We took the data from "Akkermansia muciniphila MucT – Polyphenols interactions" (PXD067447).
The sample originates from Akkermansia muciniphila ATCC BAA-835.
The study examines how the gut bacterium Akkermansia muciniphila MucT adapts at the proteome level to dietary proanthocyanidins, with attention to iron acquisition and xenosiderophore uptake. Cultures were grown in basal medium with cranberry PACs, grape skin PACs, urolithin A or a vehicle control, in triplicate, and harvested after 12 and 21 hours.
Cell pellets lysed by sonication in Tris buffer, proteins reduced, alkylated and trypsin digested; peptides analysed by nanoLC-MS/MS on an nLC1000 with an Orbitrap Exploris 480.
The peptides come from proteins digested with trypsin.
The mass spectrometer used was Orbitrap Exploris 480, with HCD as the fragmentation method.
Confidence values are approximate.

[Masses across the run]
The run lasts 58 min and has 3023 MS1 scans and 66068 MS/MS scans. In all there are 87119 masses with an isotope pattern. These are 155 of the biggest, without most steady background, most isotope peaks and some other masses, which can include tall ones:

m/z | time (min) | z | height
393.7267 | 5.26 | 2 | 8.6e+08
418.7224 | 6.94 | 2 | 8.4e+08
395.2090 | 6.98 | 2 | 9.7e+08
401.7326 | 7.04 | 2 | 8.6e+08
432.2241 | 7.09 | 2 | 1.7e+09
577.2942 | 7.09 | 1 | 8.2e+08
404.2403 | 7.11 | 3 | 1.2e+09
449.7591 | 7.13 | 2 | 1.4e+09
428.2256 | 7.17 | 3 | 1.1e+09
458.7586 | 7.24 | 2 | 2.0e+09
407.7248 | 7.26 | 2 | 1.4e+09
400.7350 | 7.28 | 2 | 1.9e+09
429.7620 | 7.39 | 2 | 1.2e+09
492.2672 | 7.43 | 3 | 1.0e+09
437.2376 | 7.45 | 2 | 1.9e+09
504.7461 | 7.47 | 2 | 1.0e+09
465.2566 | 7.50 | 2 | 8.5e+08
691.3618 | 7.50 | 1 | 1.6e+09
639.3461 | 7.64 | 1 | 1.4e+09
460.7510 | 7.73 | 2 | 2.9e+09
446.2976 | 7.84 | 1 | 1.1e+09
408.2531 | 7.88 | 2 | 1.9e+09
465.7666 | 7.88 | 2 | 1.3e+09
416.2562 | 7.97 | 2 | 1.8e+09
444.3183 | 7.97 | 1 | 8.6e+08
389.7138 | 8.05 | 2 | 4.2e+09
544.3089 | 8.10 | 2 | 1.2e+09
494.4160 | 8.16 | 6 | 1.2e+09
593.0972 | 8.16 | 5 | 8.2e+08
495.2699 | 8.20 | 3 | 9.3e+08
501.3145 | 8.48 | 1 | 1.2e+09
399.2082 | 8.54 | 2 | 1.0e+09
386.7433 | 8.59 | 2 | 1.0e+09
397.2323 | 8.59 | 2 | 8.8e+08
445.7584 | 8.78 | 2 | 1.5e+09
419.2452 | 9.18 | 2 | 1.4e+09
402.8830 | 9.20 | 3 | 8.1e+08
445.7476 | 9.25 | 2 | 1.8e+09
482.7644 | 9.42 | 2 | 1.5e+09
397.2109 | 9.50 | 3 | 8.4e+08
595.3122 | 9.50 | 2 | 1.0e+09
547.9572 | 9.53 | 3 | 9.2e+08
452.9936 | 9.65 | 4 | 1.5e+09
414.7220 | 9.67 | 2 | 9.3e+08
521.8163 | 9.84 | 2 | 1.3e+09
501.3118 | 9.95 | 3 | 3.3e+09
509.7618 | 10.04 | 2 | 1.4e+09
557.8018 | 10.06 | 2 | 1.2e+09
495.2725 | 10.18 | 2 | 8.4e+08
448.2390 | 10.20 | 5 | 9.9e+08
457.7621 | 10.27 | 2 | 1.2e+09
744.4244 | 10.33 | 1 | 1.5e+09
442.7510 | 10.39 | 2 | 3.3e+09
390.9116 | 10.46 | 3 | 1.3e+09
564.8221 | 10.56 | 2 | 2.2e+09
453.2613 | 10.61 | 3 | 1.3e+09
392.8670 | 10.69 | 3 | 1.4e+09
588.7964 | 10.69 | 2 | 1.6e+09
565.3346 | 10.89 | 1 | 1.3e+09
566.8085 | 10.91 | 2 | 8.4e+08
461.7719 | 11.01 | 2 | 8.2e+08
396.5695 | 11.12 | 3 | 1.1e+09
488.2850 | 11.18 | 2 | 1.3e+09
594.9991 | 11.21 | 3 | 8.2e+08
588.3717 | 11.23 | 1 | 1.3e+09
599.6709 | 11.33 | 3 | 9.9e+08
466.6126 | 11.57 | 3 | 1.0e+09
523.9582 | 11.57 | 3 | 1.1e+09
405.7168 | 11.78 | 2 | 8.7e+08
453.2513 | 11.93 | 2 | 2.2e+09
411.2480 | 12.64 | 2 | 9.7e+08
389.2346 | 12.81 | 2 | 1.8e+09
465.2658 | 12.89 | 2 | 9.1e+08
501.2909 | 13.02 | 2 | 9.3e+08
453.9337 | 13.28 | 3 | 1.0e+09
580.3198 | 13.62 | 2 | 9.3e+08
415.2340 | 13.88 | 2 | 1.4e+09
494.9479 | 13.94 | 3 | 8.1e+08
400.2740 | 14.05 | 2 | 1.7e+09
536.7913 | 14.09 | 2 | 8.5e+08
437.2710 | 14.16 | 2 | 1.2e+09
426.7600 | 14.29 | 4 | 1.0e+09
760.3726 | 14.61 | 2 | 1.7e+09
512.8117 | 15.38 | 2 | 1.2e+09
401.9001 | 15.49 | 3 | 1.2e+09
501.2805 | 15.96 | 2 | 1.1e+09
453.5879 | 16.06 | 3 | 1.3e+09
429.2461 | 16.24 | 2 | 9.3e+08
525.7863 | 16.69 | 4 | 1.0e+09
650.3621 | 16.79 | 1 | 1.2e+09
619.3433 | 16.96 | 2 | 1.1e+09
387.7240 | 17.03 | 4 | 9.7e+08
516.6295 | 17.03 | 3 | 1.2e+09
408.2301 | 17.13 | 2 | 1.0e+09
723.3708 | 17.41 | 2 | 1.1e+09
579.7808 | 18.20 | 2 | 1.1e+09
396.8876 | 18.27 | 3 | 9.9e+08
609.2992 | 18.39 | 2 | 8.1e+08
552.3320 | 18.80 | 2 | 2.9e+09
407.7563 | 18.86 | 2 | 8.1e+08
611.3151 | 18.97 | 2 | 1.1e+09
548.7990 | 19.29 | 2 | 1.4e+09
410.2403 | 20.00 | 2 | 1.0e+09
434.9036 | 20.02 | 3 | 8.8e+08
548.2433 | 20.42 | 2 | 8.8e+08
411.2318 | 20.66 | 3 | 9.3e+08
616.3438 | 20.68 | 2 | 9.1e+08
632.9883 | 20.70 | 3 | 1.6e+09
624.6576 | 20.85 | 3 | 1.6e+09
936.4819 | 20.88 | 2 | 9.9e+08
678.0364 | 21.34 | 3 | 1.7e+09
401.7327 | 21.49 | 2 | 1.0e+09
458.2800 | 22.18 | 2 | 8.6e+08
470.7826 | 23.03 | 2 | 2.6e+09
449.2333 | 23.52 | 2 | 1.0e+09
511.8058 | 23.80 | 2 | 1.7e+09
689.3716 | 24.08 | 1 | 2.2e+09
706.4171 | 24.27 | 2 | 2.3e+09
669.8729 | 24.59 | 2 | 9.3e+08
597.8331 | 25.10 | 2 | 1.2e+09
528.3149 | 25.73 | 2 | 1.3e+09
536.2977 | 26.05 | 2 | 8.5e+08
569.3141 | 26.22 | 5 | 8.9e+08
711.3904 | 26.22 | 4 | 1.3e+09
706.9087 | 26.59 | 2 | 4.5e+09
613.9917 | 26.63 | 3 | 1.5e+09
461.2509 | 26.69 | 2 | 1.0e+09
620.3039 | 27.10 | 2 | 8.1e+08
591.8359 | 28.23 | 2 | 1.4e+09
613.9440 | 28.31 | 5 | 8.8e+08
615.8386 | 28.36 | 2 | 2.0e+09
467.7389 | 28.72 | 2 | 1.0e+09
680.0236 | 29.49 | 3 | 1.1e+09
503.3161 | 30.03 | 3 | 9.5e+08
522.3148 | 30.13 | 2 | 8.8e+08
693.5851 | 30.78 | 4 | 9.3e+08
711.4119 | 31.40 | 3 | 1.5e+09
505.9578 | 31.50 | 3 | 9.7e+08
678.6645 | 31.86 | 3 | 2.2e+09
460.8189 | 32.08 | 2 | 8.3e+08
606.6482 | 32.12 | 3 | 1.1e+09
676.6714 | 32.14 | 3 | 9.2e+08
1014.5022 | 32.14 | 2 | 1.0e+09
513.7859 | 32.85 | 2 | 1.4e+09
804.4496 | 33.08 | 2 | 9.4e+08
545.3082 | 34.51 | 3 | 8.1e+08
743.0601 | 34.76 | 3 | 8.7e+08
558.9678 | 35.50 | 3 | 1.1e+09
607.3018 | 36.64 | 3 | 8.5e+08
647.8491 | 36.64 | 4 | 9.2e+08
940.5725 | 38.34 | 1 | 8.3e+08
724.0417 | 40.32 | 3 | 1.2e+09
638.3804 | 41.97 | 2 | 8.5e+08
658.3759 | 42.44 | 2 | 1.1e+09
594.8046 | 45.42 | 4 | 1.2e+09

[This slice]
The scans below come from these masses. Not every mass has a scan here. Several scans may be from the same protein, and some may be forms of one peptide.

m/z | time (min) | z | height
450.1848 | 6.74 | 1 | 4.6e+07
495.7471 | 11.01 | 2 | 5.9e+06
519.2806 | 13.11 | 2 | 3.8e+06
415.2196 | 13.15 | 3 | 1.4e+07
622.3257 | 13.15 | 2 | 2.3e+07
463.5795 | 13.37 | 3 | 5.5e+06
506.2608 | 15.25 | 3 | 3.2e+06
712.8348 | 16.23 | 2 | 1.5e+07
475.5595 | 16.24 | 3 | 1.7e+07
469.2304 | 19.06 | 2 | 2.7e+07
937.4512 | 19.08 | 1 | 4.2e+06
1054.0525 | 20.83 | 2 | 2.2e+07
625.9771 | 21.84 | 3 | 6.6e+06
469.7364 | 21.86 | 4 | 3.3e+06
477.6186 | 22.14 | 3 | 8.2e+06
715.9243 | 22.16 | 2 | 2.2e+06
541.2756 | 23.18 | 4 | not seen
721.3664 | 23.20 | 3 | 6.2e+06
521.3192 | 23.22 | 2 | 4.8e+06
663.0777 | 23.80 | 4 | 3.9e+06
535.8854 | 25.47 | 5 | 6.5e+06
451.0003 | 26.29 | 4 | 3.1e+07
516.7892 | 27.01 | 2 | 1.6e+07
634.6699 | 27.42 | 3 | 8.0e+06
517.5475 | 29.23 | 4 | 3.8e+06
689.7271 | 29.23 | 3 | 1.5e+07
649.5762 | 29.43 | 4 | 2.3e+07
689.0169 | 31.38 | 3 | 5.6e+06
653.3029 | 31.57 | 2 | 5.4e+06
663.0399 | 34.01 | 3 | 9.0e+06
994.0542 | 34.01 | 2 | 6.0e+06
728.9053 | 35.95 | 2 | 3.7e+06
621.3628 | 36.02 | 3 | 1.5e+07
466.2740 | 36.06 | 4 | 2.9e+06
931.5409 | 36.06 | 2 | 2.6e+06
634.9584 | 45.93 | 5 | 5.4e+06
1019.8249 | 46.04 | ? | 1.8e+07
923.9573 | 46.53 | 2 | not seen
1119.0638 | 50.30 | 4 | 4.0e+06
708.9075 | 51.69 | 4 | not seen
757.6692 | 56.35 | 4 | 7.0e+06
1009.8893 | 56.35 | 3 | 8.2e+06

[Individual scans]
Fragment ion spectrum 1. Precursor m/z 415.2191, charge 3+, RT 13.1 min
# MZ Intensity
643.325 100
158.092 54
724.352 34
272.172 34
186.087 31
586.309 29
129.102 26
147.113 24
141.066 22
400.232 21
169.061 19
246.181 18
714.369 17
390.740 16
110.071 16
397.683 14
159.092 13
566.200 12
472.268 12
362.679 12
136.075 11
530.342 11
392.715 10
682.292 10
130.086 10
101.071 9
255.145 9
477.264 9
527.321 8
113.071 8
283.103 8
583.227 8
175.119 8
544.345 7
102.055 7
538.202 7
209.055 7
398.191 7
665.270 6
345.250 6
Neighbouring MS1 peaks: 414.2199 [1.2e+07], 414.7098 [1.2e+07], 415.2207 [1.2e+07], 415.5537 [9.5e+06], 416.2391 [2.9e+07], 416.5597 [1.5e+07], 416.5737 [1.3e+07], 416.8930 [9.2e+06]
First choice: EGNYHVQAVVK
Match confidence: near certain, 99%
Source protein: Molecular chaperone (Amuc_1789, B2UMQ1)
Peak identities:
| m/z | ion |
|---|---|
| 147.113 | y1 |
| 246.181 | y2 |
| 345.250 | y3 |
| 544.345 | y5 |
| 390.740 | y7^2 |
| 472.268 | y8^2 |
| 129.102 | y1-H2O |
| 130.086 | y1-NH3 |
| 527.321 | y5-NH3 |
| 169.061 | b2-H2O |
| 283.103 | b3-H2O |
| 583.227 | b5-H2O |
| 682.292 | b6-H2O |
| 102.055 | a1 |
| 101.071 | imm(Q) |
| 110.071 | imm(H) |
| 136.075 | imm(Y) |

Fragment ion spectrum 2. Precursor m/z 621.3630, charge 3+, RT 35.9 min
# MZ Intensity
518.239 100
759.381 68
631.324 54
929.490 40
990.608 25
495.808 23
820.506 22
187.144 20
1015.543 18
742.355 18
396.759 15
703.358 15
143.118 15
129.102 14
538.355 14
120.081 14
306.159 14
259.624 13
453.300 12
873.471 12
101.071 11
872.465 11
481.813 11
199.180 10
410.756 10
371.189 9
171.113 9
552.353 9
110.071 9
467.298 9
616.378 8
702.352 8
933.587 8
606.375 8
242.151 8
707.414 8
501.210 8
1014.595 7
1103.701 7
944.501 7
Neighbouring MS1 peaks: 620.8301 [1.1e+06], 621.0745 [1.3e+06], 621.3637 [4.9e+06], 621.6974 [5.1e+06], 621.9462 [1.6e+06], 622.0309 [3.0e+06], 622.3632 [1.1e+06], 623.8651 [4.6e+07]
First choice: TLKHGLGLLGIQLPDRM
Match confidence: near certain, 99%
Source protein: Arginine--tRNA ligase (argS, B2UPU8)
Peak identities:
| m/z | ion |
|---|---|
| 306.159 | y2 |
| 518.239 | y4 |
| 259.624 | y4^2 |
| 631.324 | y5 |
| 759.381 | y6 |
| 872.465 | y7 |
| 929.490 | y8 |
| 707.414 | b7 |
| 820.506 | b8 |
| 410.756 | b8^2 |
| 933.587 | b9 |
| 467.298 | b9^2 |
| 990.608 | b10 |
| 495.808 | b10^2 |
| 1103.701 | b11 |
| 552.353 | b11^2 |
| 616.378 | b12^2 |
| 501.210 | y4-NH3 |
| 742.355 | y6-NH3 |
| 371.189 | y6-H2O^2 |
| 187.144 | a2 |
| 143.118 | int. GL-CO |
| 171.113 | int. GL |
| 242.151 | int. IQ |
| 101.071 | imm(Q) |
| 110.071 | imm(H) |
| 873.471 | y7 isotope |

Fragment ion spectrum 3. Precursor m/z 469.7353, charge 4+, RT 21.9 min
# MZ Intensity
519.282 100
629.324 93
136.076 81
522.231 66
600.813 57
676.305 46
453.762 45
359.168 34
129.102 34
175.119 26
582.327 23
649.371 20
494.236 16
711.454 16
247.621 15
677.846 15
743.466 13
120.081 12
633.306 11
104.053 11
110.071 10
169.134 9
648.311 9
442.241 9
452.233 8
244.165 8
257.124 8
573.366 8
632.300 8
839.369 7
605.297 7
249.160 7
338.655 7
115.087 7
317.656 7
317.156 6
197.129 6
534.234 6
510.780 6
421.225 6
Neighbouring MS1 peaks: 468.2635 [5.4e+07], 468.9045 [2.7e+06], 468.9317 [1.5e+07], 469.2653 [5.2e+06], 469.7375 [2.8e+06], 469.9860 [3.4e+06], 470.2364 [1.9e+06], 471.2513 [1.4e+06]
First choice: SRDYPGYMTRPYTIR
Match confidence: near certain, 99%
Source protein: Probable endolytic peptidoglycan transglycosylase RlpA (rlpA, B2UMR5)
Peak identities:
| m/z | ion |
|---|---|
| 175.119 | y1 |
| 649.371 | y5 |
| 453.762 | y7^2 |
| 519.282 | y8^2 |
| 600.813 | y9^2 |
| 629.324 | y10^2 |
| 677.846 | y11^2 |
| 452.233 | y11^3 |
| 359.168 | b3 |
| 522.231 | b4 |
| 676.305 | b6 |
| 338.655 | b6^2 |
| 839.369 | b7 |
| 494.236 | a4 |
| 648.311 | a6 |
| 104.053 | imm(M) |
| 136.076 | imm(Y) |

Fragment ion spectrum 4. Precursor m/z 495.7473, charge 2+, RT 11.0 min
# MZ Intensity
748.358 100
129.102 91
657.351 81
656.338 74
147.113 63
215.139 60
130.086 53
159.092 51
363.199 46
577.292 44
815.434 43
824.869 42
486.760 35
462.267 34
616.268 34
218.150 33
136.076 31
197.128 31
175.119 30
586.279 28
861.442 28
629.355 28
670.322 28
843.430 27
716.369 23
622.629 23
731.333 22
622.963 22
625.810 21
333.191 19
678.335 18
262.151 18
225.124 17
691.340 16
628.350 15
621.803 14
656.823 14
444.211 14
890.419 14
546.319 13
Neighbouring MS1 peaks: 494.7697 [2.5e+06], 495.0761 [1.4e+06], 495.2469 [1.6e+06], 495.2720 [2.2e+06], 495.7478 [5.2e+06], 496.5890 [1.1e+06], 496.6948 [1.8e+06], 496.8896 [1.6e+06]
First choice: ELGNDVTSR
Match confidence: near certain, 99%
Source protein: Histone family protein DNA-binding protein (Amuc_0854, B2UQF2)
Peak identities:
| m/z | ion |
|---|---|
| 175.119 | y1 |
| 262.151 | y2 |
| 363.199 | y3 |
| 462.267 | y4 |
| 577.292 | y5 |
| 691.340 | y6 |
| 748.358 | y7 |
| 861.442 | y8 |
| 731.333 | y7-NH3 |
| 843.430 | y8-H2O |
| 225.124 | b2-H2O |
| 215.139 | a2 |

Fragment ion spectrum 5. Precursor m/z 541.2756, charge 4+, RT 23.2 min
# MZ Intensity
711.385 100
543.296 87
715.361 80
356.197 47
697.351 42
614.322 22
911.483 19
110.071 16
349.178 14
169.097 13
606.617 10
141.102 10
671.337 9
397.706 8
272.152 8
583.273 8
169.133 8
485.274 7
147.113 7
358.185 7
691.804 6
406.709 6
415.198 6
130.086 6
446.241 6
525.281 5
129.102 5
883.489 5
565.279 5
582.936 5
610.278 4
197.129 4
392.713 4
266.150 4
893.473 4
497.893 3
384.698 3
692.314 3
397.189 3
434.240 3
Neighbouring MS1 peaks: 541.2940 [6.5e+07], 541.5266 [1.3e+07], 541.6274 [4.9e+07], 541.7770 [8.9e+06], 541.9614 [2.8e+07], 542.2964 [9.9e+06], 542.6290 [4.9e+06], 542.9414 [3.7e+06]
First choice: HFYDLSREGNYHVQAVVK
Match confidence: very likely, 90%
Source protein: Molecular chaperone (Amuc_1789, B2UMQ1)
Peak identities:
| m/z | ion |
|---|---|
| 147.113 | y1 |
| 610.278 | b10^2 |
| 691.804 | b11^2 |
| 582.936 | b14^3 |
| 606.617 | b15^3 |
| 129.102 | y1-H2O |
| 130.086 | y1-NH3 |
| 110.071 | imm(H) |
| 583.273 | b14^3 isotope |
Further peaks fit a co-eluting peptide: KADGLETPVPAPPAMK (3+), giving y4 446.241, b5 485.274, y5 543.296, y7 711.385, b7 715.361, b9 911.483

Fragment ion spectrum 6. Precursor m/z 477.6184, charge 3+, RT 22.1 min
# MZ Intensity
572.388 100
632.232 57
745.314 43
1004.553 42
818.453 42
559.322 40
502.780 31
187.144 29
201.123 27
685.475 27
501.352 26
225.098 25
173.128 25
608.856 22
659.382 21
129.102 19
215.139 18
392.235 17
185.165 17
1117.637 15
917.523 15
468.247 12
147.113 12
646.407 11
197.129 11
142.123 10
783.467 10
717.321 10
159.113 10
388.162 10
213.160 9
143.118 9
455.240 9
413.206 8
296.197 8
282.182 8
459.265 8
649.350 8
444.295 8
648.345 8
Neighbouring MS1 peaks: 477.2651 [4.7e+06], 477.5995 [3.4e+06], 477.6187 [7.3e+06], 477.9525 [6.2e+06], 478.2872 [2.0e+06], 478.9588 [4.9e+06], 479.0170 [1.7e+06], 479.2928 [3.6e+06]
First choice: ITVLSVGDGKWKK
Match confidence: near certain, 99%
Source protein: Probable endolytic peptidoglycan transglycosylase RlpA (rlpA, B2UMR5)
Peak identities:
| m/z | ion |
|---|---|
| 147.113 | y1 |
| 646.407 | y5 |
| 818.453 | y7 |
| 917.523 | y8 |
| 459.265 | y8^2 |
| 1004.553 | y9 |
| 502.780 | y9^2 |
| 1117.637 | y10 |
| 559.322 | y10^2 |
| 608.856 | y11^2 |
| 659.382 | y12^2 |
| 215.139 | b2 |
| 129.102 | y1-H2O |
| 197.129 | b2-H2O |
| 296.197 | b3-H2O |
| 187.144 | a2 |
Further peaks fit a co-eluting peptide: SHYEDIIAVRVK (3+), giving b2 225.098, b3 388.162, y4 501.352, y5 572.388, b5 632.232, y6 685.475, b6 745.314

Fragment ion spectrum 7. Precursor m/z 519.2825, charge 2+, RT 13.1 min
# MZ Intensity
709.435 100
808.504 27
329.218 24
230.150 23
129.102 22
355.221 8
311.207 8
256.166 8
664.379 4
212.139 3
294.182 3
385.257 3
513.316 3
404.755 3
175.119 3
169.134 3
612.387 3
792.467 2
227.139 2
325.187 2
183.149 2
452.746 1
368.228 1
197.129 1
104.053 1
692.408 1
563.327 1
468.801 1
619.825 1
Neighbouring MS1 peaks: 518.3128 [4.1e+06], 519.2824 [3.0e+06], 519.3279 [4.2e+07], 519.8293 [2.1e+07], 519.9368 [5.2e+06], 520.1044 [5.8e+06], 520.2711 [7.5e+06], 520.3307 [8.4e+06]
First choice: MNKTQFIR
Match confidence: very likely, 90%
Source protein: Histone family protein DNA-binding protein (Amuc_0854, B2UQF2)
Peak identities:
| m/z | ion |
|---|---|
| 175.119 | y1 |
| 563.327 | y4 |
| 664.379 | y5 |
| 792.467 | y6 |
| 104.053 | imm(M) |
Further peaks fit a co-eluting peptide: TKVPVQPLR (2+), giving b2 230.150, b3 329.218, y3 385.257, y4 513.316, y6 709.435, y7 808.504

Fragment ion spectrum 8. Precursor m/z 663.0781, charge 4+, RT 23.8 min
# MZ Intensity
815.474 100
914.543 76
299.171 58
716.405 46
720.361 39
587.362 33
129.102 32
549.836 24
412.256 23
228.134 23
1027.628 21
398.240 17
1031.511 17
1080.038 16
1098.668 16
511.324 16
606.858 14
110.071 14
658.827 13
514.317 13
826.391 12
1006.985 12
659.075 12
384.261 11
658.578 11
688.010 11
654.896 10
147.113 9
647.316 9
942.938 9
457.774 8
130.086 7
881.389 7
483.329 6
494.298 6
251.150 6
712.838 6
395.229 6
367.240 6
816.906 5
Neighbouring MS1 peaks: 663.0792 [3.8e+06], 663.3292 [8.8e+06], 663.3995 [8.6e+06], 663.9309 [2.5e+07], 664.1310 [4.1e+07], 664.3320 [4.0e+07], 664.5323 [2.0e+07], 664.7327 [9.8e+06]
First choice: EGNYHVQAVVKMPNQKDMFASQK
Match confidence: toss-up, 60%
Source protein: Molecular chaperone (Amuc_1789, B2UMQ1), if the peptide is right
Peak identities:
| m/z | ion |
|---|---|
| 147.113 | y1 |
| 826.391 | y7 |
| 647.316 | y11^2 |
| 712.838 | y12^2 |
| 129.102 | y1-H2O |
| 130.086 | y1-NH3 |
| 881.389 | b8-H2O |
| 658.578 | precursor-H2O^4 |
| 658.827 | precursor-NH3^4 |
| 110.071 | imm(H) |
| 659.075 | precursor-NH3^4 isotope |
Further peaks fit a co-eluting peptide: LNALVVEGGKLGR (2+), giving b2 228.134, b3 299.171, b4 412.256, b5 511.324, y6 587.362, y7 716.405, y8 815.474, y9 914.543, y10 1027.628, y11 1098.668

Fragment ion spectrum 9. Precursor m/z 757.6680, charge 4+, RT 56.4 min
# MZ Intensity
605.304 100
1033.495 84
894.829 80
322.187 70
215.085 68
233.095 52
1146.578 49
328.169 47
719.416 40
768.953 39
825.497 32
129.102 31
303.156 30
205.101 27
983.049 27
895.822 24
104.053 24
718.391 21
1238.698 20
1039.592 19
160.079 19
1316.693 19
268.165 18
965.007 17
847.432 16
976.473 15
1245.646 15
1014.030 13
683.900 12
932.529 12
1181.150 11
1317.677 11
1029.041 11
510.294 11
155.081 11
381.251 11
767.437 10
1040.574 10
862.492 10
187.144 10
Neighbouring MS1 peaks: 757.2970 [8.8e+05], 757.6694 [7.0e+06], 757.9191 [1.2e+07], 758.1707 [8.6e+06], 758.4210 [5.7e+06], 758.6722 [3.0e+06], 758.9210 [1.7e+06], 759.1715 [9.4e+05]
First choice: MTIPGILEEKLSSALKAVLGEELPADFR
Match confidence: very likely, 90%
Source protein: Arginine--tRNA ligase (argS, B2UPU8)
Peak identities:
| m/z | ion |
|---|---|
| 322.187 | y2 |
| 605.304 | y5 |
| 303.156 | y5^2 |
| 718.391 | y6 |
| 847.432 | y7 |
| 976.473 | y8 |
| 1033.495 | y9 |
| 1146.578 | y10 |
| 1245.646 | y11 |
| 1316.693 | y12 |
| 894.829 | y25^3 |
| 932.529 | y26^3 |
| 233.095 | b2 |
| 215.085 | b2-H2O |
| 328.169 | b3-H2O |
| 205.101 | a2 |
| 155.081 | int. PG |
| 268.165 | int. IPG |
| 381.251 | int. IPGI |
| 510.294 | int. PGILE |
| 104.053 | imm(M) |

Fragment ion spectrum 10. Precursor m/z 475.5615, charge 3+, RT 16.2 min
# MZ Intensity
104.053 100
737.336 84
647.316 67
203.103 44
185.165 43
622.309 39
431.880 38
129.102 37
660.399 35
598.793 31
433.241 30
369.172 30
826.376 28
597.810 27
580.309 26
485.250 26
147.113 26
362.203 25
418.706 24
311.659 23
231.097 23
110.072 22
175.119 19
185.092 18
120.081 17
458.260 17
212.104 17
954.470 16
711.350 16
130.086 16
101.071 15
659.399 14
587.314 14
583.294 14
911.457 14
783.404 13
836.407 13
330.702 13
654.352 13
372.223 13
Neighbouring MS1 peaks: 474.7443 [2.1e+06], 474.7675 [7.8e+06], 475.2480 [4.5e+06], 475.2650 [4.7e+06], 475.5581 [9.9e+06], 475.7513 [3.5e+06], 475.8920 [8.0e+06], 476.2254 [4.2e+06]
First choice: MPNQKDMFASQK
Match confidence: near certain, 99%
Source protein: Molecular chaperone (Amuc_1789, B2UMQ1)
Peak identities:
| m/z | ion |
|---|---|
| 147.113 | y1 |
| 362.203 | y3 |
| 433.241 | y4 |
| 580.309 | y5 |
| 711.350 | y6 |
| 826.376 | y7 |
| 954.470 | y8 |
| 598.793 | y10^2 |
| 647.316 | y11^2 |
| 431.880 | y11^3 |
| 129.102 | y1-H2O |
| 130.086 | y1-NH3 |
| 101.071 | imm(Q) |
| 104.053 | imm(M) |
| 120.081 | imm(F) |
Further peaks fit a co-eluting peptide: LVDHFYR (2+), giving y1 175.119, y3 485.250, y4 622.309, y5 737.336, y6 836.407

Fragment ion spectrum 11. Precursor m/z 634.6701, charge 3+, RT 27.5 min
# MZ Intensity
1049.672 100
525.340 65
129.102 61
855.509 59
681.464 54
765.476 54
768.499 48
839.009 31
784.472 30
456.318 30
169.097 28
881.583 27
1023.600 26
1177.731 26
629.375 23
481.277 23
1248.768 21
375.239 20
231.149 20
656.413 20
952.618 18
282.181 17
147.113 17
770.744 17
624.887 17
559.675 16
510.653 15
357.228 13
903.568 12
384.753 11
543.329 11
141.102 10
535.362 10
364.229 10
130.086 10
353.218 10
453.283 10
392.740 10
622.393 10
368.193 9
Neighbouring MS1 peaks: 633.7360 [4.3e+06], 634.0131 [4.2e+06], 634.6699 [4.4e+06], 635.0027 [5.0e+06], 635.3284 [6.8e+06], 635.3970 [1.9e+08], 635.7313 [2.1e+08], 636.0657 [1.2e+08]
First choice: TGTPMWSQTVAIPASAKR
Match confidence: toss-up, 60%
Source protein: Molecular chaperone (Amuc_1789, B2UMQ1), if the peptide is right
Peak identities:
| m/z | ion |
|---|---|
| 231.149 | y4^2 |
| 629.375 | y6 |
| 357.228 | y3-NH3 |
Further peaks fit a co-eluting peptide: KVFPAIAGAPALSPKPLVK (3+), giving y1 147.113, b3 375.239, y4 456.318, b5 543.329, b6 656.413, y6 681.464, y7 768.499, b8 784.472, b9 855.509, y8 881.583, y9 952.618, b11 1023.600, y10 1049.672, y12 1177.731, y13 1248.768

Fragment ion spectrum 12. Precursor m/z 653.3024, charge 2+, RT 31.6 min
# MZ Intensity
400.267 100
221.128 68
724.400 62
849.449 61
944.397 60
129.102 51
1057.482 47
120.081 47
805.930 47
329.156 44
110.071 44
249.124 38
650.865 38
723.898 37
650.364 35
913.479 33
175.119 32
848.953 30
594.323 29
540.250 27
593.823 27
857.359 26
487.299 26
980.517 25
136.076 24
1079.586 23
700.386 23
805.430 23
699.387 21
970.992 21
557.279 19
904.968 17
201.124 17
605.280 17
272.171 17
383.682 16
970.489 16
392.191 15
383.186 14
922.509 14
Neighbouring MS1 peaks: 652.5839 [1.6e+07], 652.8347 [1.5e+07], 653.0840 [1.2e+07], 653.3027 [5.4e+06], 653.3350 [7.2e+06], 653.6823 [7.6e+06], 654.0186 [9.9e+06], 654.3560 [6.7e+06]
First choice: TFLSGEAMYMR
Match confidence: very likely, 90%
Source protein: Molecular chaperone (Amuc_1789, B2UMQ1)
Peak identities:
| m/z | ion |
|---|---|
| 175.119 | y1 |
| 857.359 | y7 |
| 944.397 | y8 |
| 1057.482 | y9 |
| 249.124 | b2 |
| 221.128 | a2 |
| 120.081 | imm(F) |
| 136.076 | imm(Y) |

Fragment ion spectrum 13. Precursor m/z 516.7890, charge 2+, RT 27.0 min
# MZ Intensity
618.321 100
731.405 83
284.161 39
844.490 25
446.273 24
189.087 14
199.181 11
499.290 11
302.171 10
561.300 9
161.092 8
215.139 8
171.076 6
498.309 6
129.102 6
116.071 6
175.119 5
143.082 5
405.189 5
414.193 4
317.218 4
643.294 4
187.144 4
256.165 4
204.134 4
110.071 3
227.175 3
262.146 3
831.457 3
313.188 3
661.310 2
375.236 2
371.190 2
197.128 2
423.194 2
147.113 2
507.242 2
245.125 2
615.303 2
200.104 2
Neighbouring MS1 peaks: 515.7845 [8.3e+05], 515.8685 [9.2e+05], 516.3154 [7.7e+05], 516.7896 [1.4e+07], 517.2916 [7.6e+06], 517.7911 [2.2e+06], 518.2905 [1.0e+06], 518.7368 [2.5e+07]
First choice: STIIGDALSR
Match confidence: near certain, 99%
Source protein: Arginine--tRNA ligase (argS, B2UPU8)
Peak identities:
| m/z | ion |
|---|---|
| 175.119 | y1 |
| 375.236 | y3 |
| 446.273 | y4 |
| 561.300 | y5 |
| 618.321 | y6 |
| 731.405 | y7 |
| 844.490 | y8 |
| 189.087 | b2 |
| 302.171 | b3 |
| 245.125 | y2-NH3 |
| 171.076 | b2-H2O |
| 284.161 | b3-H2O |
| 161.092 | a2 |
| 187.144 | int. TI-CO |
| 197.128 | int. TI-H2O |
| 199.181 | int. II-CO |
| 215.139 | int. TI |
| 227.175 | int. II |

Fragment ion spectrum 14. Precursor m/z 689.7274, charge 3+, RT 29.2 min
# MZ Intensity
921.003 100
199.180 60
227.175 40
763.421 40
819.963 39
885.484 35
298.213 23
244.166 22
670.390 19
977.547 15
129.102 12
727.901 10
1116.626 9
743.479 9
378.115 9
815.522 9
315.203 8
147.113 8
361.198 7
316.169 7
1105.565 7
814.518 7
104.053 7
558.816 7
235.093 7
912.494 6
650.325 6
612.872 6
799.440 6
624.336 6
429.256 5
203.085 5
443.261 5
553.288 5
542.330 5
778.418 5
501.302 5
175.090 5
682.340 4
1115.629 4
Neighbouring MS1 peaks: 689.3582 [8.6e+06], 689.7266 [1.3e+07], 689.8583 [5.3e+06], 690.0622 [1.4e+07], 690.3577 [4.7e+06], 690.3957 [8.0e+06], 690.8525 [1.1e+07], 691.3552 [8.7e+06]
First choice: LLAMLADDRLGVEKVQAPK
Match confidence: near certain, 99%
Source protein: Arginine--tRNA ligase (argS, B2UPU8)
Peak identities:
| m/z | ion |
|---|---|
| 147.113 | y1 |
| 244.166 | y2 |
| 315.203 | y3 |
| 443.261 | y4 |
| 612.872 | y11^2 |
| 670.390 | y12^2 |
| 727.901 | y13^2 |
| 819.963 | y15^2 |
| 885.484 | y16^2 |
| 921.003 | y17^2 |
| 977.547 | y18^2 |
| 227.175 | b2 |
| 298.213 | b3 |
| 429.256 | b4 |
| 763.421 | b14^2 |
| 129.102 | y1-H2O |
| 199.180 | a2 |
| 175.090 | int. AM-CO |
| 203.085 | int. AM |
| 316.169 | int. LAM |
| 104.053 | imm(M) |
Further peaks fit a co-eluting peptide: MMDWAGVKGLAAK (2+), giving b3 378.115, y8 743.479, y9 814.518, y11 1115.629

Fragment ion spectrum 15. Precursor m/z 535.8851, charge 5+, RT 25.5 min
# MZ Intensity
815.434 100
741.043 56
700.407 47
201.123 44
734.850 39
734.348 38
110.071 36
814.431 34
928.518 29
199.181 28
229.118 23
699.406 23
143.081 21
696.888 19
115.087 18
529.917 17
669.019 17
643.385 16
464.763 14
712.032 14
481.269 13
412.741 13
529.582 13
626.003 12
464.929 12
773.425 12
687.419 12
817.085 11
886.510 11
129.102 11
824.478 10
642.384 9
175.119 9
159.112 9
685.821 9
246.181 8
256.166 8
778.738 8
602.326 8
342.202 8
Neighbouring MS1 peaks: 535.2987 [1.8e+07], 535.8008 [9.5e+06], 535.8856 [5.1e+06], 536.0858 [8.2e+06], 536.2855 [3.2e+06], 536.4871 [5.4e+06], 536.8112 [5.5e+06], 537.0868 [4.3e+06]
First choice: IIDLSEEAAERLDMKHHGLDKVR
Match confidence: near certain, 99%
Source protein: Probable endolytic peptidoglycan transglycosylase RlpA (rlpA, B2UMR5)
Peak identities:
| m/z | ion |
|---|---|
| 175.119 | y1 |
| 687.419 | y6 |
| 824.478 | y7 |
| 412.741 | y7^2 |
| 481.269 | y8^2 |
| 602.326 | y15^3 |
| 626.003 | y16^3 |
| 669.019 | y17^3 |
| 712.032 | y18^3 |
| 741.043 | y19^3 |
| 778.738 | y20^3 |
| 817.085 | y21^3 |
| 342.202 | b3 |
| 199.181 | a2 |
| 110.071 | imm(H) |
Further peaks fit a co-eluting peptide: AAIDGPLADVK (2+), giving b2 143.081, y2 246.181, b3 256.166, y6 642.384, y7 699.406, y8 814.431

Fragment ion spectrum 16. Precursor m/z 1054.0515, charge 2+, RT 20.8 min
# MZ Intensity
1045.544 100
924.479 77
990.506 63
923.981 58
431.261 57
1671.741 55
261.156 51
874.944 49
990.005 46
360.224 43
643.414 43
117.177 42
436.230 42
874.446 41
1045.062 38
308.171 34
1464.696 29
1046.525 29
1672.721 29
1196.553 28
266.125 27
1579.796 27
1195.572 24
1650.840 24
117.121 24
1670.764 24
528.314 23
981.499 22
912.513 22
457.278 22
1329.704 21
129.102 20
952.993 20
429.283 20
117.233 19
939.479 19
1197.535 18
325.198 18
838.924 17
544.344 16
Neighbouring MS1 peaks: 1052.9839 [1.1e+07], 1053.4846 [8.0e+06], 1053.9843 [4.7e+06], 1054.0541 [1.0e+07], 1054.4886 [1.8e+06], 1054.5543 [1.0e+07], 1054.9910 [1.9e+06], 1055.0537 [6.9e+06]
First choice: no confident match

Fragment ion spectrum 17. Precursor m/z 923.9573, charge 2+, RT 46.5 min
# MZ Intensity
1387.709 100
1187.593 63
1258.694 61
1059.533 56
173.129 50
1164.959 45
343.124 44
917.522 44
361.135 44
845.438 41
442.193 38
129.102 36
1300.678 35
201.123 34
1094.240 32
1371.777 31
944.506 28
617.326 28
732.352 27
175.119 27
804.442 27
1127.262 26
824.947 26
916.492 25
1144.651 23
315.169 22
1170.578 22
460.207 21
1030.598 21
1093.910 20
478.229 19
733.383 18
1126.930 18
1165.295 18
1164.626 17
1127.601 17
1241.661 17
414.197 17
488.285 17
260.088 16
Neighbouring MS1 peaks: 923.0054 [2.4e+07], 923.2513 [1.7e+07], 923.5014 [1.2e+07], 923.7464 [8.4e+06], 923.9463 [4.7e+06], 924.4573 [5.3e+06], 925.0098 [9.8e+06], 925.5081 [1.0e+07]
First choice: SGDTVSLQDVLDEAIER
Match confidence: near certain, 99%
Source protein: Arginine--tRNA ligase (argS, B2UPU8)
Peak identities:
| m/z | ion |
|---|---|
| 175.119 | y1 |
| 488.285 | y4 |
| 617.326 | y5 |
| 732.352 | y6 |
| 845.438 | y7 |
| 944.506 | y8 |
| 1059.533 | y9 |
| 1187.593 | y10 |
| 1300.678 | y11 |
| 1387.709 | y12 |
| 260.088 | b3 |
| 361.135 | b4 |
| 460.207 | b5 |
| 343.124 | b4-H2O |
| 442.193 | b5-H2O |
| 173.129 | int. TV-CO |
| 201.123 | int. TV |

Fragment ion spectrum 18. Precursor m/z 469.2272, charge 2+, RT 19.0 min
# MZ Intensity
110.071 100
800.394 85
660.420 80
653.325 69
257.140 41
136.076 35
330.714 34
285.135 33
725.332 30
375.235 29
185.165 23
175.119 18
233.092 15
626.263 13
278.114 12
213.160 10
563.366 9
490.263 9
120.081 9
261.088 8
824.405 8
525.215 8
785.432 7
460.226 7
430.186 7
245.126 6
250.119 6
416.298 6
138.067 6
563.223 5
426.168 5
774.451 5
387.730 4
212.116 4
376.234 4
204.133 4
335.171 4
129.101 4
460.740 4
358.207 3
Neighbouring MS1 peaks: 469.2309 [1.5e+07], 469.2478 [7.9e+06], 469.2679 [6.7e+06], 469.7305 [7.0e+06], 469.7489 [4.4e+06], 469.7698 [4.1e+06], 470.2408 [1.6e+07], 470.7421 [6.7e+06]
First choice: HFYDLSR
Match confidence: very likely, 90%
Source protein: Molecular chaperone (Amuc_1789, B2UMQ1)
Peak identities:
| m/z | ion |
|---|---|
| 175.119 | y1 |
| 375.235 | y3 |
| 490.263 | y4 |
| 653.325 | y5 |
| 800.394 | y6 |
| 285.135 | b2 |
| 563.223 | b4 |
| 245.126 | y2-NH3 |
| 358.207 | y3-NH3 |
| 430.186 | b3-H2O |
| 257.140 | a2 |
| 460.226 | precursor-H2O^2 |
| 426.168 | int. FYD |
| 110.071 | imm(H) |
| 120.081 | imm(F) |
| 136.076 | imm(Y) |
Further peaks fit a co-eluting peptide: IVVTSCMGK (2+), giving y2 204.133, b2 213.160, y5 525.215, y6 626.263, y7 725.332, y8 824.405

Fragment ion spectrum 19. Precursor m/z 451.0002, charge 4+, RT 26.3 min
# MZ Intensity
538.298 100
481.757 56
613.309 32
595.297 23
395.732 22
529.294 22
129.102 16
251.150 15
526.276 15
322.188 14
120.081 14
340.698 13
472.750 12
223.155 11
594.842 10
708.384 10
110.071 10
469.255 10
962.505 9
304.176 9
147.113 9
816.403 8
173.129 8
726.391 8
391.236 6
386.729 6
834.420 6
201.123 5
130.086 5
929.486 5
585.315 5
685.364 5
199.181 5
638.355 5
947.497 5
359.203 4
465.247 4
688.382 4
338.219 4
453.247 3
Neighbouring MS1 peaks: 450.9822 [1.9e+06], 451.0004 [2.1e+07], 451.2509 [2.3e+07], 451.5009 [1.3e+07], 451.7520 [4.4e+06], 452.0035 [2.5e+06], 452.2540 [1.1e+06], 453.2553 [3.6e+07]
First choice: HIAFGSILGDDRKPFK
Match confidence: near certain, 99%
Source protein: Arginine--tRNA ligase (argS, B2UPU8)
Peak identities:
| m/z | ion |
|---|---|
| 147.113 | y1 |
| 391.236 | y3 |
| 338.219 | y5^2 |
| 395.732 | y6^2 |
| 453.247 | y7^2 |
| 962.505 | y8 |
| 481.757 | y8^2 |
| 538.298 | y9^2 |
| 359.203 | y9^3 |
| 594.842 | y10^2 |
| 638.355 | y11^2 |
| 251.150 | b2 |
| 322.188 | b3 |
| 469.255 | b4 |
| 526.276 | b5 |
| 613.309 | b6 |
| 726.391 | b7 |
| 129.102 | y1-H2O |
| 130.086 | y1-NH3 |
| 386.729 | y6-H2O^2 |
| 472.750 | y8-H2O^2 |
| 529.294 | y9-H2O^2 |
| 304.176 | b3-H2O |
| 595.297 | b6-H2O |
| 708.384 | b7-H2O |
| 223.155 | a2 |
| 585.315 | a6 |
| 173.129 | int. SI-CO |
| 201.123 | int. SI |
| 110.071 | imm(H) |
| 120.081 | imm(F) |

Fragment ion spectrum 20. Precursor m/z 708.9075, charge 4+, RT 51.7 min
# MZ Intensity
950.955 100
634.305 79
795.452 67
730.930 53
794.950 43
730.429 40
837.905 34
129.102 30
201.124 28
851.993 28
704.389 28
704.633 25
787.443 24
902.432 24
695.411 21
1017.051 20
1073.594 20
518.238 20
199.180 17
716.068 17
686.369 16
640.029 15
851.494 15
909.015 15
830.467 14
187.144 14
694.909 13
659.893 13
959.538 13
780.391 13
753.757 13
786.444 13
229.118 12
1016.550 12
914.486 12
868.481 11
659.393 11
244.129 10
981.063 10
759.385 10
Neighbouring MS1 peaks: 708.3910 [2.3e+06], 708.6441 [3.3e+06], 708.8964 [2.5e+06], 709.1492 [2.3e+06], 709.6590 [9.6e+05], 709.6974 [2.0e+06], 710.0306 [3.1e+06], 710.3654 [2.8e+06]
Relative to scan 2, this peptide measures about 970.53 Da heavier. The peaks in common include scan 2's y4 and y6. Moved by the same mass, divided by the ion's charge: scan 2's b10^2 to 981.063 (b19^2 here).
First choice: LALCELTARTLKHGLGLLGIQLPDRM
Match confidence: toss-up, 60%
Source protein: Arginine--tRNA ligase (argS, B2UPU8), if the peptide is right
Peak identities:
| m/z | ion |
|---|---|
| 518.238 | y4 |
| 759.385 | y6 |
| 981.063 | b19^2 |
| 830.467 | b16-H2O^2 |
| 704.389 | precursor-H2O^4 |
| 704.633 | precursor-H2O^4 isotope |

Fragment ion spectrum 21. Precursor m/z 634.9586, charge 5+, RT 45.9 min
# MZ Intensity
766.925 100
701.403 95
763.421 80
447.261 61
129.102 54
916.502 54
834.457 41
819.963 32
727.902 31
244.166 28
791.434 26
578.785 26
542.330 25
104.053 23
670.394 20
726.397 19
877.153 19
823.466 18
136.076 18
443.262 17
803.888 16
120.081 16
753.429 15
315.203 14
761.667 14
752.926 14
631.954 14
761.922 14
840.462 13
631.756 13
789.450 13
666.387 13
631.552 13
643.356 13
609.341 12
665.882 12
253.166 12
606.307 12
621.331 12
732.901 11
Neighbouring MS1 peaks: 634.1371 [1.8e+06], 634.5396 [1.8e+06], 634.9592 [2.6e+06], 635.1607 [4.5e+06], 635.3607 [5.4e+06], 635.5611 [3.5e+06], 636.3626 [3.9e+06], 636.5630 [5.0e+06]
Compared with scan 14, the neutral mass is about 1103.60 Da heavier. Shared peaks include scan 14's y2, y3, y4, y12^2, y13^2 and y15^2.
First choice: IRPEFYAARLLAMLADDRLGVEKVQAPK
Match confidence: near certain, 99%
Source protein: Arginine--tRNA ligase (argS, B2UPU8)
Peak identities:
| m/z | ion |
|---|---|
| 244.166 | y2 |
| 315.203 | y3 |
| 443.262 | y4 |
| 542.330 | y5 |
| 670.394 | y12^2 |
| 447.261 | y12^3 |
| 727.902 | y13^2 |
| 763.421 | y14^2 |
| 819.963 | y15^2 |
| 643.356 | b5 |
| 609.341 | b10^2 |
| 665.882 | b11^2 |
| 701.403 | b12^2 |
| 766.925 | b13^2 |
| 823.466 | b14^2 |
| 916.502 | b16^2 |
| 791.434 | b21^3 |
| 834.457 | b22^3 |
| 877.153 | b23^3 |
| 129.102 | y1-H2O |
| 253.166 | b2-NH3 |
| 631.552 | precursor-NH3^5 |
| 104.053 | imm(M) |
| 120.081 | imm(F) |
| 136.076 | imm(Y) |
| 631.756 | precursor-NH3^5 isotope |
| 631.954 | precursor-NH3^5 2nd isotope |
| 666.387 | b11^2 isotope |

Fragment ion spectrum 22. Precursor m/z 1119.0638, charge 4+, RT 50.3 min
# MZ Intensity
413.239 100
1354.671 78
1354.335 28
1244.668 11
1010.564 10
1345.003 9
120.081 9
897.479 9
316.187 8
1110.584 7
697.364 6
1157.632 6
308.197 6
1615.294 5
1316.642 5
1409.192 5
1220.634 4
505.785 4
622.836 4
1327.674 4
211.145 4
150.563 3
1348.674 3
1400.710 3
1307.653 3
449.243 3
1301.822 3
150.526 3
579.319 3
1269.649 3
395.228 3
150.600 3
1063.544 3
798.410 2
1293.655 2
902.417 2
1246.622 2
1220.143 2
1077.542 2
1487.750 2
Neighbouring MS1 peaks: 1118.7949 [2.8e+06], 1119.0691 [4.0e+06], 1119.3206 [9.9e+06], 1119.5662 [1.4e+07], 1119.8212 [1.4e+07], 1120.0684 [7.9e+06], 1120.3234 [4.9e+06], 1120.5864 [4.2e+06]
First choice: no confident match

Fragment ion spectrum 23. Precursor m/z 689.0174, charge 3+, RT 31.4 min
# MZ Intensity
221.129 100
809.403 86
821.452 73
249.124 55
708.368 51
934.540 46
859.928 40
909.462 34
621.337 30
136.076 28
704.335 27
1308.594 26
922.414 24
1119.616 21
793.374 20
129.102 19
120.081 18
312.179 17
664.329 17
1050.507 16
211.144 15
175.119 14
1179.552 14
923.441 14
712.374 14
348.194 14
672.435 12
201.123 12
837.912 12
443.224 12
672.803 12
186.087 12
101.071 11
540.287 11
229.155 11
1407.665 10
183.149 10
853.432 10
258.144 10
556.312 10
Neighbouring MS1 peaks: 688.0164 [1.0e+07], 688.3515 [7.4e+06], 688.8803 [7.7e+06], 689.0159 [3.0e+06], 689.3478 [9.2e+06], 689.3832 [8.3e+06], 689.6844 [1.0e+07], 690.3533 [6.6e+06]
First choice: KADGGFLYATTDLATLDHR
Match confidence: toss-up, 60%
Source protein: Arginine--tRNA ligase (argS, B2UPU8), if the peptide is right
Peak identities:
| m/z | ion |
|---|---|
| 175.119 | y1 |
| 312.179 | y2 |
| 540.287 | y4 |
| 712.374 | y6 |
| 923.441 | y8-NH3 |
| 1407.665 | b14-NH3 |
| 704.335 | b14-NH3^2 |
| 120.081 | imm(F) |
| 136.076 | imm(Y) |
Further peaks fit a co-eluting peptide: SGIGQILSPSVYR (2+), giving b3 258.144, b5 443.224, b6 556.312, y5 621.337, y6 708.368, y7 821.452, y8 934.540, y10 1119.616

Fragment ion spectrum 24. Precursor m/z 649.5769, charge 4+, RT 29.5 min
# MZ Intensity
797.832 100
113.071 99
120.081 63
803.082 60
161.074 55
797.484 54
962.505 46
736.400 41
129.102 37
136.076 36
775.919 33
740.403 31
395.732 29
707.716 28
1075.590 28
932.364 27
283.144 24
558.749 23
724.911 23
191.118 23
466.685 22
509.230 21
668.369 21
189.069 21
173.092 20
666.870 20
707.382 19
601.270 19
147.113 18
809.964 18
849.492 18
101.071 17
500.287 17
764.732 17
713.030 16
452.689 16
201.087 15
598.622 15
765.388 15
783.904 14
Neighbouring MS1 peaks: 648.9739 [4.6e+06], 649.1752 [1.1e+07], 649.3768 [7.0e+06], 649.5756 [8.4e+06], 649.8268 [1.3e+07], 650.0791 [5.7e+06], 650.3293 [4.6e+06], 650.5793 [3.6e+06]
Relative to scan 19, this peptide measures about 794.31 Da heavier. The peaks in common include that scan's y1, y6^2 and y8.
First choice: GMDGDYRHIAFGSILGDDRKPFK
Match confidence: near certain, 99%
Source protein: Arginine--tRNA ligase (argS, B2UPU8)
Peak identities:
| m/z | ion |
|---|---|
| 147.113 | y1 |
| 395.732 | y6^2 |
| 962.505 | y8 |
| 1075.590 | y9 |
| 666.870 | y12^2 |
| 740.403 | y13^2 |
| 775.919 | y14^2 |
| 707.382 | y18^3 |
| 764.732 | y20^3 |
| 803.082 | y21^3 |
| 189.069 | b2 |
| 932.364 | b8 |
| 466.685 | b8^2 |
| 558.749 | b10^2 |
| 129.102 | y1-H2O |
| 161.074 | a2 |
| 120.081 | imm(F) |
| 136.076 | imm(Y) |
| 707.716 | y18^3 isotope |

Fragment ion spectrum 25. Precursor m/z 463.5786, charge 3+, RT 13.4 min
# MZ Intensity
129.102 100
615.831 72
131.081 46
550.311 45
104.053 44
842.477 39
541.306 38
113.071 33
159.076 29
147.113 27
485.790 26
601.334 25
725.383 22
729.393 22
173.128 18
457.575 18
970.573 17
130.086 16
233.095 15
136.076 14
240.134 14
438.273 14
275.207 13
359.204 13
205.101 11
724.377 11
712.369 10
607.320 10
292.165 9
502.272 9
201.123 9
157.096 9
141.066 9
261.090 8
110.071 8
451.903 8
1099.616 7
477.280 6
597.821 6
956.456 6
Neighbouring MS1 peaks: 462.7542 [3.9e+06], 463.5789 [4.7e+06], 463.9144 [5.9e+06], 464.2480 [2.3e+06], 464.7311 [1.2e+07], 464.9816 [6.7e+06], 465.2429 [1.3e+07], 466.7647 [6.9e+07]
First choice: GTMEKLQYYKK
Match confidence: near certain, 99%
Source protein: Molecular chaperone (Amuc_1789, B2UMQ1)
Peak identities:
| m/z | ion |
|---|---|
| 147.113 | y1 |
| 275.207 | y2 |
| 438.273 | y3 |
| 601.334 | y4 |
| 729.393 | y5 |
| 842.477 | y6 |
| 970.573 | y7 |
| 485.790 | y7^2 |
| 1099.616 | y8 |
| 550.311 | y8^2 |
| 615.831 | y9^2 |
| 159.076 | b2 |
| 129.102 | y1-H2O |
| 130.086 | y1-NH3 |
| 712.369 | y5-NH3 |
| 477.280 | y7-NH3^2 |
| 541.306 | y8-H2O^2 |
| 607.320 | y9-NH3^2 |
| 141.066 | b2-H2O |
| 131.081 | a2 |
| 457.575 | precursor-H2O^3 |
| 205.101 | int. TM-CO |
| 233.095 | int. TM |
| 261.090 | int. ME |
| 292.165 | int. YK |
| 502.272 | int. MEKL |
| 104.053 | imm(M) |
| 136.076 | imm(Y) |

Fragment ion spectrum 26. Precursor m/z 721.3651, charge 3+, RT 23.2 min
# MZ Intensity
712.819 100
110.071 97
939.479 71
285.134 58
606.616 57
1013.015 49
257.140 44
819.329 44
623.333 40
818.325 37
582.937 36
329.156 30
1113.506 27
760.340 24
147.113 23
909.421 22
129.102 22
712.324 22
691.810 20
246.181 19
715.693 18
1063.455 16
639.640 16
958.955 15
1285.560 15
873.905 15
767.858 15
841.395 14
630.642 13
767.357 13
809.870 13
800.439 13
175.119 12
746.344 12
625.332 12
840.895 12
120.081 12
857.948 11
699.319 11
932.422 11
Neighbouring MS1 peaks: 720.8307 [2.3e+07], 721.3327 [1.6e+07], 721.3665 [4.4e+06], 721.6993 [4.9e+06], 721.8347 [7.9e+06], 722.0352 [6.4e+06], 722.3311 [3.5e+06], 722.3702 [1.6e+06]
First choice: HFYDLSREGNYHVQAVVK
Match confidence: near certain, 99%
Source protein: Molecular chaperone (Amuc_1789, B2UMQ1)
Peak identities:
| m/z | ion |
|---|---|
| 147.113 | y1 |
| 246.181 | y2 |
| 800.439 | y14^2 |
| 857.948 | y15^2 |
| 939.479 | y16^2 |
| 1013.015 | y17^2 |
| 285.134 | b2 |
| 691.810 | b11^2 |
| 760.340 | b12^2 |
| 809.870 | b13^2 |
| 873.905 | b14^2 |
| 909.421 | b15^2 |
| 958.955 | b16^2 |
| 129.102 | y1-H2O |
| 257.140 | a2 |
| 715.693 | precursor-NH3^3 |
| 110.071 | imm(H) |
| 120.081 | imm(F) |

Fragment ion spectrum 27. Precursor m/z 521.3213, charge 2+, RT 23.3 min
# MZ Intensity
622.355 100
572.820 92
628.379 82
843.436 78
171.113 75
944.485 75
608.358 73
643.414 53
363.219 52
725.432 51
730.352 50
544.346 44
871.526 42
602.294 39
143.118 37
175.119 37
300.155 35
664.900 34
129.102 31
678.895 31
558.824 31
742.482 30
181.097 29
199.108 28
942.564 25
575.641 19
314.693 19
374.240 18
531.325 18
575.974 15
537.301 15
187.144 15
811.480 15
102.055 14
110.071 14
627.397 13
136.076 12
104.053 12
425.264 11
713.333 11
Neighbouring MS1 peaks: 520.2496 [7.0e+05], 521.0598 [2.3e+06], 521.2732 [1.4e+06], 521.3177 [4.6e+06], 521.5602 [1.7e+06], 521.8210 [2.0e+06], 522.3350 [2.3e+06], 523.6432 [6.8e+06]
First choice: VAEVVGIGAVK
Match confidence: near certain, 99%
Source protein: Arginine--tRNA ligase (argS, B2UPU8)
Peak identities:
| m/z | ion |
|---|---|
| 374.240 | y4 |
| 544.346 | y6 |
| 643.414 | y7 |
| 742.482 | y8 |
| 871.526 | y9 |
| 942.564 | y10 |
| 171.113 | b2 |
| 300.155 | b3 |
| 129.102 | y1-H2O |
| 537.301 | b6-H2O |
| 143.118 | a2 |
| 102.055 | imm(E) |

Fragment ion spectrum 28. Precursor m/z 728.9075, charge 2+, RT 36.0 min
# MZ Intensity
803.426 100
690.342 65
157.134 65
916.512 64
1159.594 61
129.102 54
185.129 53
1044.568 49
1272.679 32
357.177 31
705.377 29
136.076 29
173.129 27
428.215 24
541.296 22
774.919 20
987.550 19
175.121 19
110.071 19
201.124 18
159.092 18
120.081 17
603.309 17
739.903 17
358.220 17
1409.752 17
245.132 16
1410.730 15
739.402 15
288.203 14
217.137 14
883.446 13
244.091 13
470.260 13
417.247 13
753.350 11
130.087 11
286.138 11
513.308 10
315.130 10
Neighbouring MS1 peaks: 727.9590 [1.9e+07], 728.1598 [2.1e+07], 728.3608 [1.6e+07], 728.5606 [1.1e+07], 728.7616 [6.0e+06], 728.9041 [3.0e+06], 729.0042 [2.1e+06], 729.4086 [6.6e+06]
First choice: no peptide assigned

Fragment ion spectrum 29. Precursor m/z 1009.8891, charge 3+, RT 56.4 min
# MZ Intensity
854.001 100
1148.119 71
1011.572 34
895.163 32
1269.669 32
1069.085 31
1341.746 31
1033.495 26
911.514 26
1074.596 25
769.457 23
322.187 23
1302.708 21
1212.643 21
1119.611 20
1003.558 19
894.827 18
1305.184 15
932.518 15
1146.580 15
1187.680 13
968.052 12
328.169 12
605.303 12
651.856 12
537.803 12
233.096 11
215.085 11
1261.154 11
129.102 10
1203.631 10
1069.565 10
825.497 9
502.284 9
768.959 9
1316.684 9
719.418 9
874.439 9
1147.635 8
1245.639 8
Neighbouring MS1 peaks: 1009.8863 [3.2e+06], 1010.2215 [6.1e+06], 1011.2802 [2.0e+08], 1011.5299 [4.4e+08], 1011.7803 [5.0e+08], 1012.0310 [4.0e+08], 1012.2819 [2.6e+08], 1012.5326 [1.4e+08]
The same neutral mass as scan 9, at another charge and at about the same time. Recurring here: scan 9's y2, y5, y9, y10, y11, y12, y25^3 and y26^3.
First choice: MTIPGILEEKLSSALKAVLGEELPADFR
Match confidence: very likely, 90%
Source protein: Arginine--tRNA ligase (argS, B2UPU8)
Peak identities:
| m/z | ion |
|---|---|
| 322.187 | y2 |
| 605.303 | y5 |
| 1033.495 | y9 |
| 1146.580 | y10 |
| 1245.639 | y11 |
| 1316.684 | y12 |
| 1341.746 | y25^2 |
| 894.827 | y25^3 |
| 932.518 | y26^3 |
| 233.096 | b2 |
| 215.085 | b2-H2O |
| 328.169 | b3-H2O |
| 895.163 | y25^3 isotope |

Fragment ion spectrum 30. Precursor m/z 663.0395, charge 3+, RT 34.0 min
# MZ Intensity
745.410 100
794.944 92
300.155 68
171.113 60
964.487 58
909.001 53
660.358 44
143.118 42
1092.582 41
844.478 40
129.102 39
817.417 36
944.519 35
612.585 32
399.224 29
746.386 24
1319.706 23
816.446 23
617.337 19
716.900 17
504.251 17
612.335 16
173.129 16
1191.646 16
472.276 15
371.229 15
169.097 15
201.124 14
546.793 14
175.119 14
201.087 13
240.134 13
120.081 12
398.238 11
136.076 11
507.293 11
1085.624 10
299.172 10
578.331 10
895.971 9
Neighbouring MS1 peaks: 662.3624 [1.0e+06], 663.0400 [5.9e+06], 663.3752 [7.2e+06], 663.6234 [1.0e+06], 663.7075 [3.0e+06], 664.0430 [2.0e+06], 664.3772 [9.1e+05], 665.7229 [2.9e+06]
Against scan 27, this peptide measures about 945.47 Da heavier. Recurring here: that scan's b2 and b3. Moved by the same mass: scan 27's y4 to 1319.706 (y12 here).
First choice: VAEVVGIGAVKFAELSQNR
Match confidence: near certain, 99%
Source protein: Arginine--tRNA ligase (argS, B2UPU8)
Peak identities:
| m/z | ion |
|---|---|
| 175.119 | y1 |
| 504.251 | y4 |
| 617.337 | y5 |
| 746.386 | y6 |
| 817.417 | y7 |
| 964.487 | y8 |
| 1092.582 | y9 |
| 546.793 | y9^2 |
| 1191.646 | y10 |
| 1319.706 | y12 |
| 660.358 | y12^2 |
| 716.900 | y13^2 |
| 745.410 | y14^2 |
| 794.944 | y15^2 |
| 844.478 | y16^2 |
| 909.001 | y17^2 |
| 944.519 | y18^2 |
| 171.113 | b2 |
| 300.155 | b3 |
| 399.224 | b4 |
| 143.118 | a2 |
| 371.229 | a4 |
| 173.129 | int. LS-CO |
| 201.087 | int. AE |
| 201.124 | int. LS |
| 299.172 | int. GIGA |
| 120.081 | imm(F) |

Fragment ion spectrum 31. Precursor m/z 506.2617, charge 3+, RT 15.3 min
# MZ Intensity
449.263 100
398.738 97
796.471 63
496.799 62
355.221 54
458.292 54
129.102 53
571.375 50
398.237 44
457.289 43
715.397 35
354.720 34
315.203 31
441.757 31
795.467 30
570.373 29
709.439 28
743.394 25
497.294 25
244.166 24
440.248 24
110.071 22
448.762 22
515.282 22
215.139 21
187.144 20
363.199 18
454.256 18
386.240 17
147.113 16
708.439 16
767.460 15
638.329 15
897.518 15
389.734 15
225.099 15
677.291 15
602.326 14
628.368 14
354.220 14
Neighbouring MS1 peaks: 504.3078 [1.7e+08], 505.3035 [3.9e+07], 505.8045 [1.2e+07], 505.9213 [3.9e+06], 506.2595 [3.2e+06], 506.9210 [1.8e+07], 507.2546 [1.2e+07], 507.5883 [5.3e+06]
First choice: ELQRELGNDVTSR
Match confidence: toss-up, 60%
Also possible: QIQDGNANVVYAPK (long shot, 10%)
Source protein: Histone family protein DNA-binding protein (Amuc_0854, B2UQF2), if the peptide is right
Peak identities for the leading candidate:
| m/z | ion |
|---|---|
| 363.199 | y3 |
| 638.329 | b5-H2O |
| 215.139 | a2 |

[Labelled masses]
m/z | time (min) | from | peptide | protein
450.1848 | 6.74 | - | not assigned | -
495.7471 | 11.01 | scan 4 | ELGNDVTSR | Histone family protein DNA-binding protein (B2UQF2)
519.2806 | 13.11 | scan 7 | MNKTQFIR | Histone family protein DNA-binding protein (B2UQF2)
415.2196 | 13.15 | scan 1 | EGNYHVQAVVK | Molecular chaperone (B2UMQ1)
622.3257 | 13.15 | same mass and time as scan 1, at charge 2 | EGNYHVQAVVK | Molecular chaperone (B2UMQ1)
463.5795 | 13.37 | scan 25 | GTMEKLQYYKK | Molecular chaperone (B2UMQ1)
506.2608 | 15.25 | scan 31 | ELQRELGNDVTSR (uncertain) | Histone family protein DNA-binding protein (B2UQF2), if the peptide is right
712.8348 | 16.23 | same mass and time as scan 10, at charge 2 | MPNQKDMFASQK | Molecular chaperone (B2UMQ1)
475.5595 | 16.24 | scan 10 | MPNQKDMFASQK | Molecular chaperone (B2UMQ1)
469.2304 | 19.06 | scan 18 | HFYDLSR | Molecular chaperone (B2UMQ1)
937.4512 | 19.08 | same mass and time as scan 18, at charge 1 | HFYDLSR | Molecular chaperone (B2UMQ1)
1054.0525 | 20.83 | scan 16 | not assigned | -
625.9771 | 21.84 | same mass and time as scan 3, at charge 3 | SRDYPGYMTRPYTIR | rlpA
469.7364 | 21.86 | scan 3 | SRDYPGYMTRPYTIR | rlpA
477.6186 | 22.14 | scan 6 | ITVLSVGDGKWKK | rlpA
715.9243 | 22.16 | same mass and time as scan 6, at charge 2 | ITVLSVGDGKWKK | rlpA
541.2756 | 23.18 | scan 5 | HFYDLSREGNYHVQAVVK | Molecular chaperone (B2UMQ1)
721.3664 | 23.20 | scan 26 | HFYDLSREGNYHVQAVVK | Molecular chaperone (B2UMQ1)
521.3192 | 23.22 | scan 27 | VAEVVGIGAVK | argS
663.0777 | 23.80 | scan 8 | EGNYHVQAVVKMPNQKDMFASQK (uncertain) | Molecular chaperone (B2UMQ1), if the peptide is right
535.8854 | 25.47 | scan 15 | IIDLSEEAAERLDMKHHGLDKVR | rlpA
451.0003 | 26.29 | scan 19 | HIAFGSILGDDRKPFK | argS
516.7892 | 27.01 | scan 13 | STIIGDALSR | argS
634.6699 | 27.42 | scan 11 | TGTPMWSQTVAIPASAKR (uncertain) | Molecular chaperone (B2UMQ1), if the peptide is right
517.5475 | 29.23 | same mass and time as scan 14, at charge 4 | LLAMLADDRLGVEKVQAPK | argS
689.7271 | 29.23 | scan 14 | LLAMLADDRLGVEKVQAPK | argS
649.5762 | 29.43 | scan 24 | GMDGDYRHIAFGSILGDDRKPFK | argS
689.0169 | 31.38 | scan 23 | KADGGFLYATTDLATLDHR (uncertain) | argS, if the peptide is right
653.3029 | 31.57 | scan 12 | TFLSGEAMYMR | Molecular chaperone (B2UMQ1)
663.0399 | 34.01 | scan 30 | VAEVVGIGAVKFAELSQNR | argS
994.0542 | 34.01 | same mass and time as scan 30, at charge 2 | VAEVVGIGAVKFAELSQNR | argS
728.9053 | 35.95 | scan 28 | not assigned | -
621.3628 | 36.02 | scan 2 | TLKHGLGLLGIQLPDRM | argS
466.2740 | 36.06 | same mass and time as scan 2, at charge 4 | TLKHGLGLLGIQLPDRM | argS
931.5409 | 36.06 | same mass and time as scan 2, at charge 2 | TLKHGLGLLGIQLPDRM | argS
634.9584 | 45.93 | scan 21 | IRPEFYAARLLAMLADDRLGVEKVQAPK | argS
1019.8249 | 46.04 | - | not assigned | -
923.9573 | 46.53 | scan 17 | SGDTVSLQDVLDEAIER | argS
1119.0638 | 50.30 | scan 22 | not assigned | -
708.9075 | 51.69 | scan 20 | LALCELTARTLKHGLGLLGIQLPDRM (uncertain) | argS, if the peptide is right
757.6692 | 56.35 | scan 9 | MTIPGILEEKLSSALKAVLGEELPADFR | argS
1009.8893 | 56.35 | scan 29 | MTIPGILEEKLSSALKAVLGEELPADFR | argS

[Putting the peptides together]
- Scans 1, 5, 10, 12, 18, 25 and 26: 6 peptides of Molecular chaperone (Amuc_1789, B2UMQ1). These scans cover residues 31-41, 103-132 and 229-239 of its 280 residues. Scans 8 and 11 may belong here too.
- Scans 2, 9, 13, 14, 17, 19, 21, 24, 27, 29 and 30: 10 peptides of Arginine--tRNA ligase (argS, B2UPU8). These scans cover residues 1-28, 89-116, 138-147, 369-391, 394-410, 430-448 and 569-585 of its 585 residues. Scans 20 and 23 may belong here too.
- Scans 3, 6 and 15: 3 peptides of Probable endolytic peptidoglycan transglycosylase RlpA (rlpA, B2UMR5). These scans cover residues 27-41 and 128-163 of its 172 residues.
- Scans 4 and 7: 2 peptides of Histone family protein DNA-binding protein (Amuc_0854, B2UQF2). These scans cover residues 1-8 and 13-21 of its 90 residues. Scan 31 may belong here too.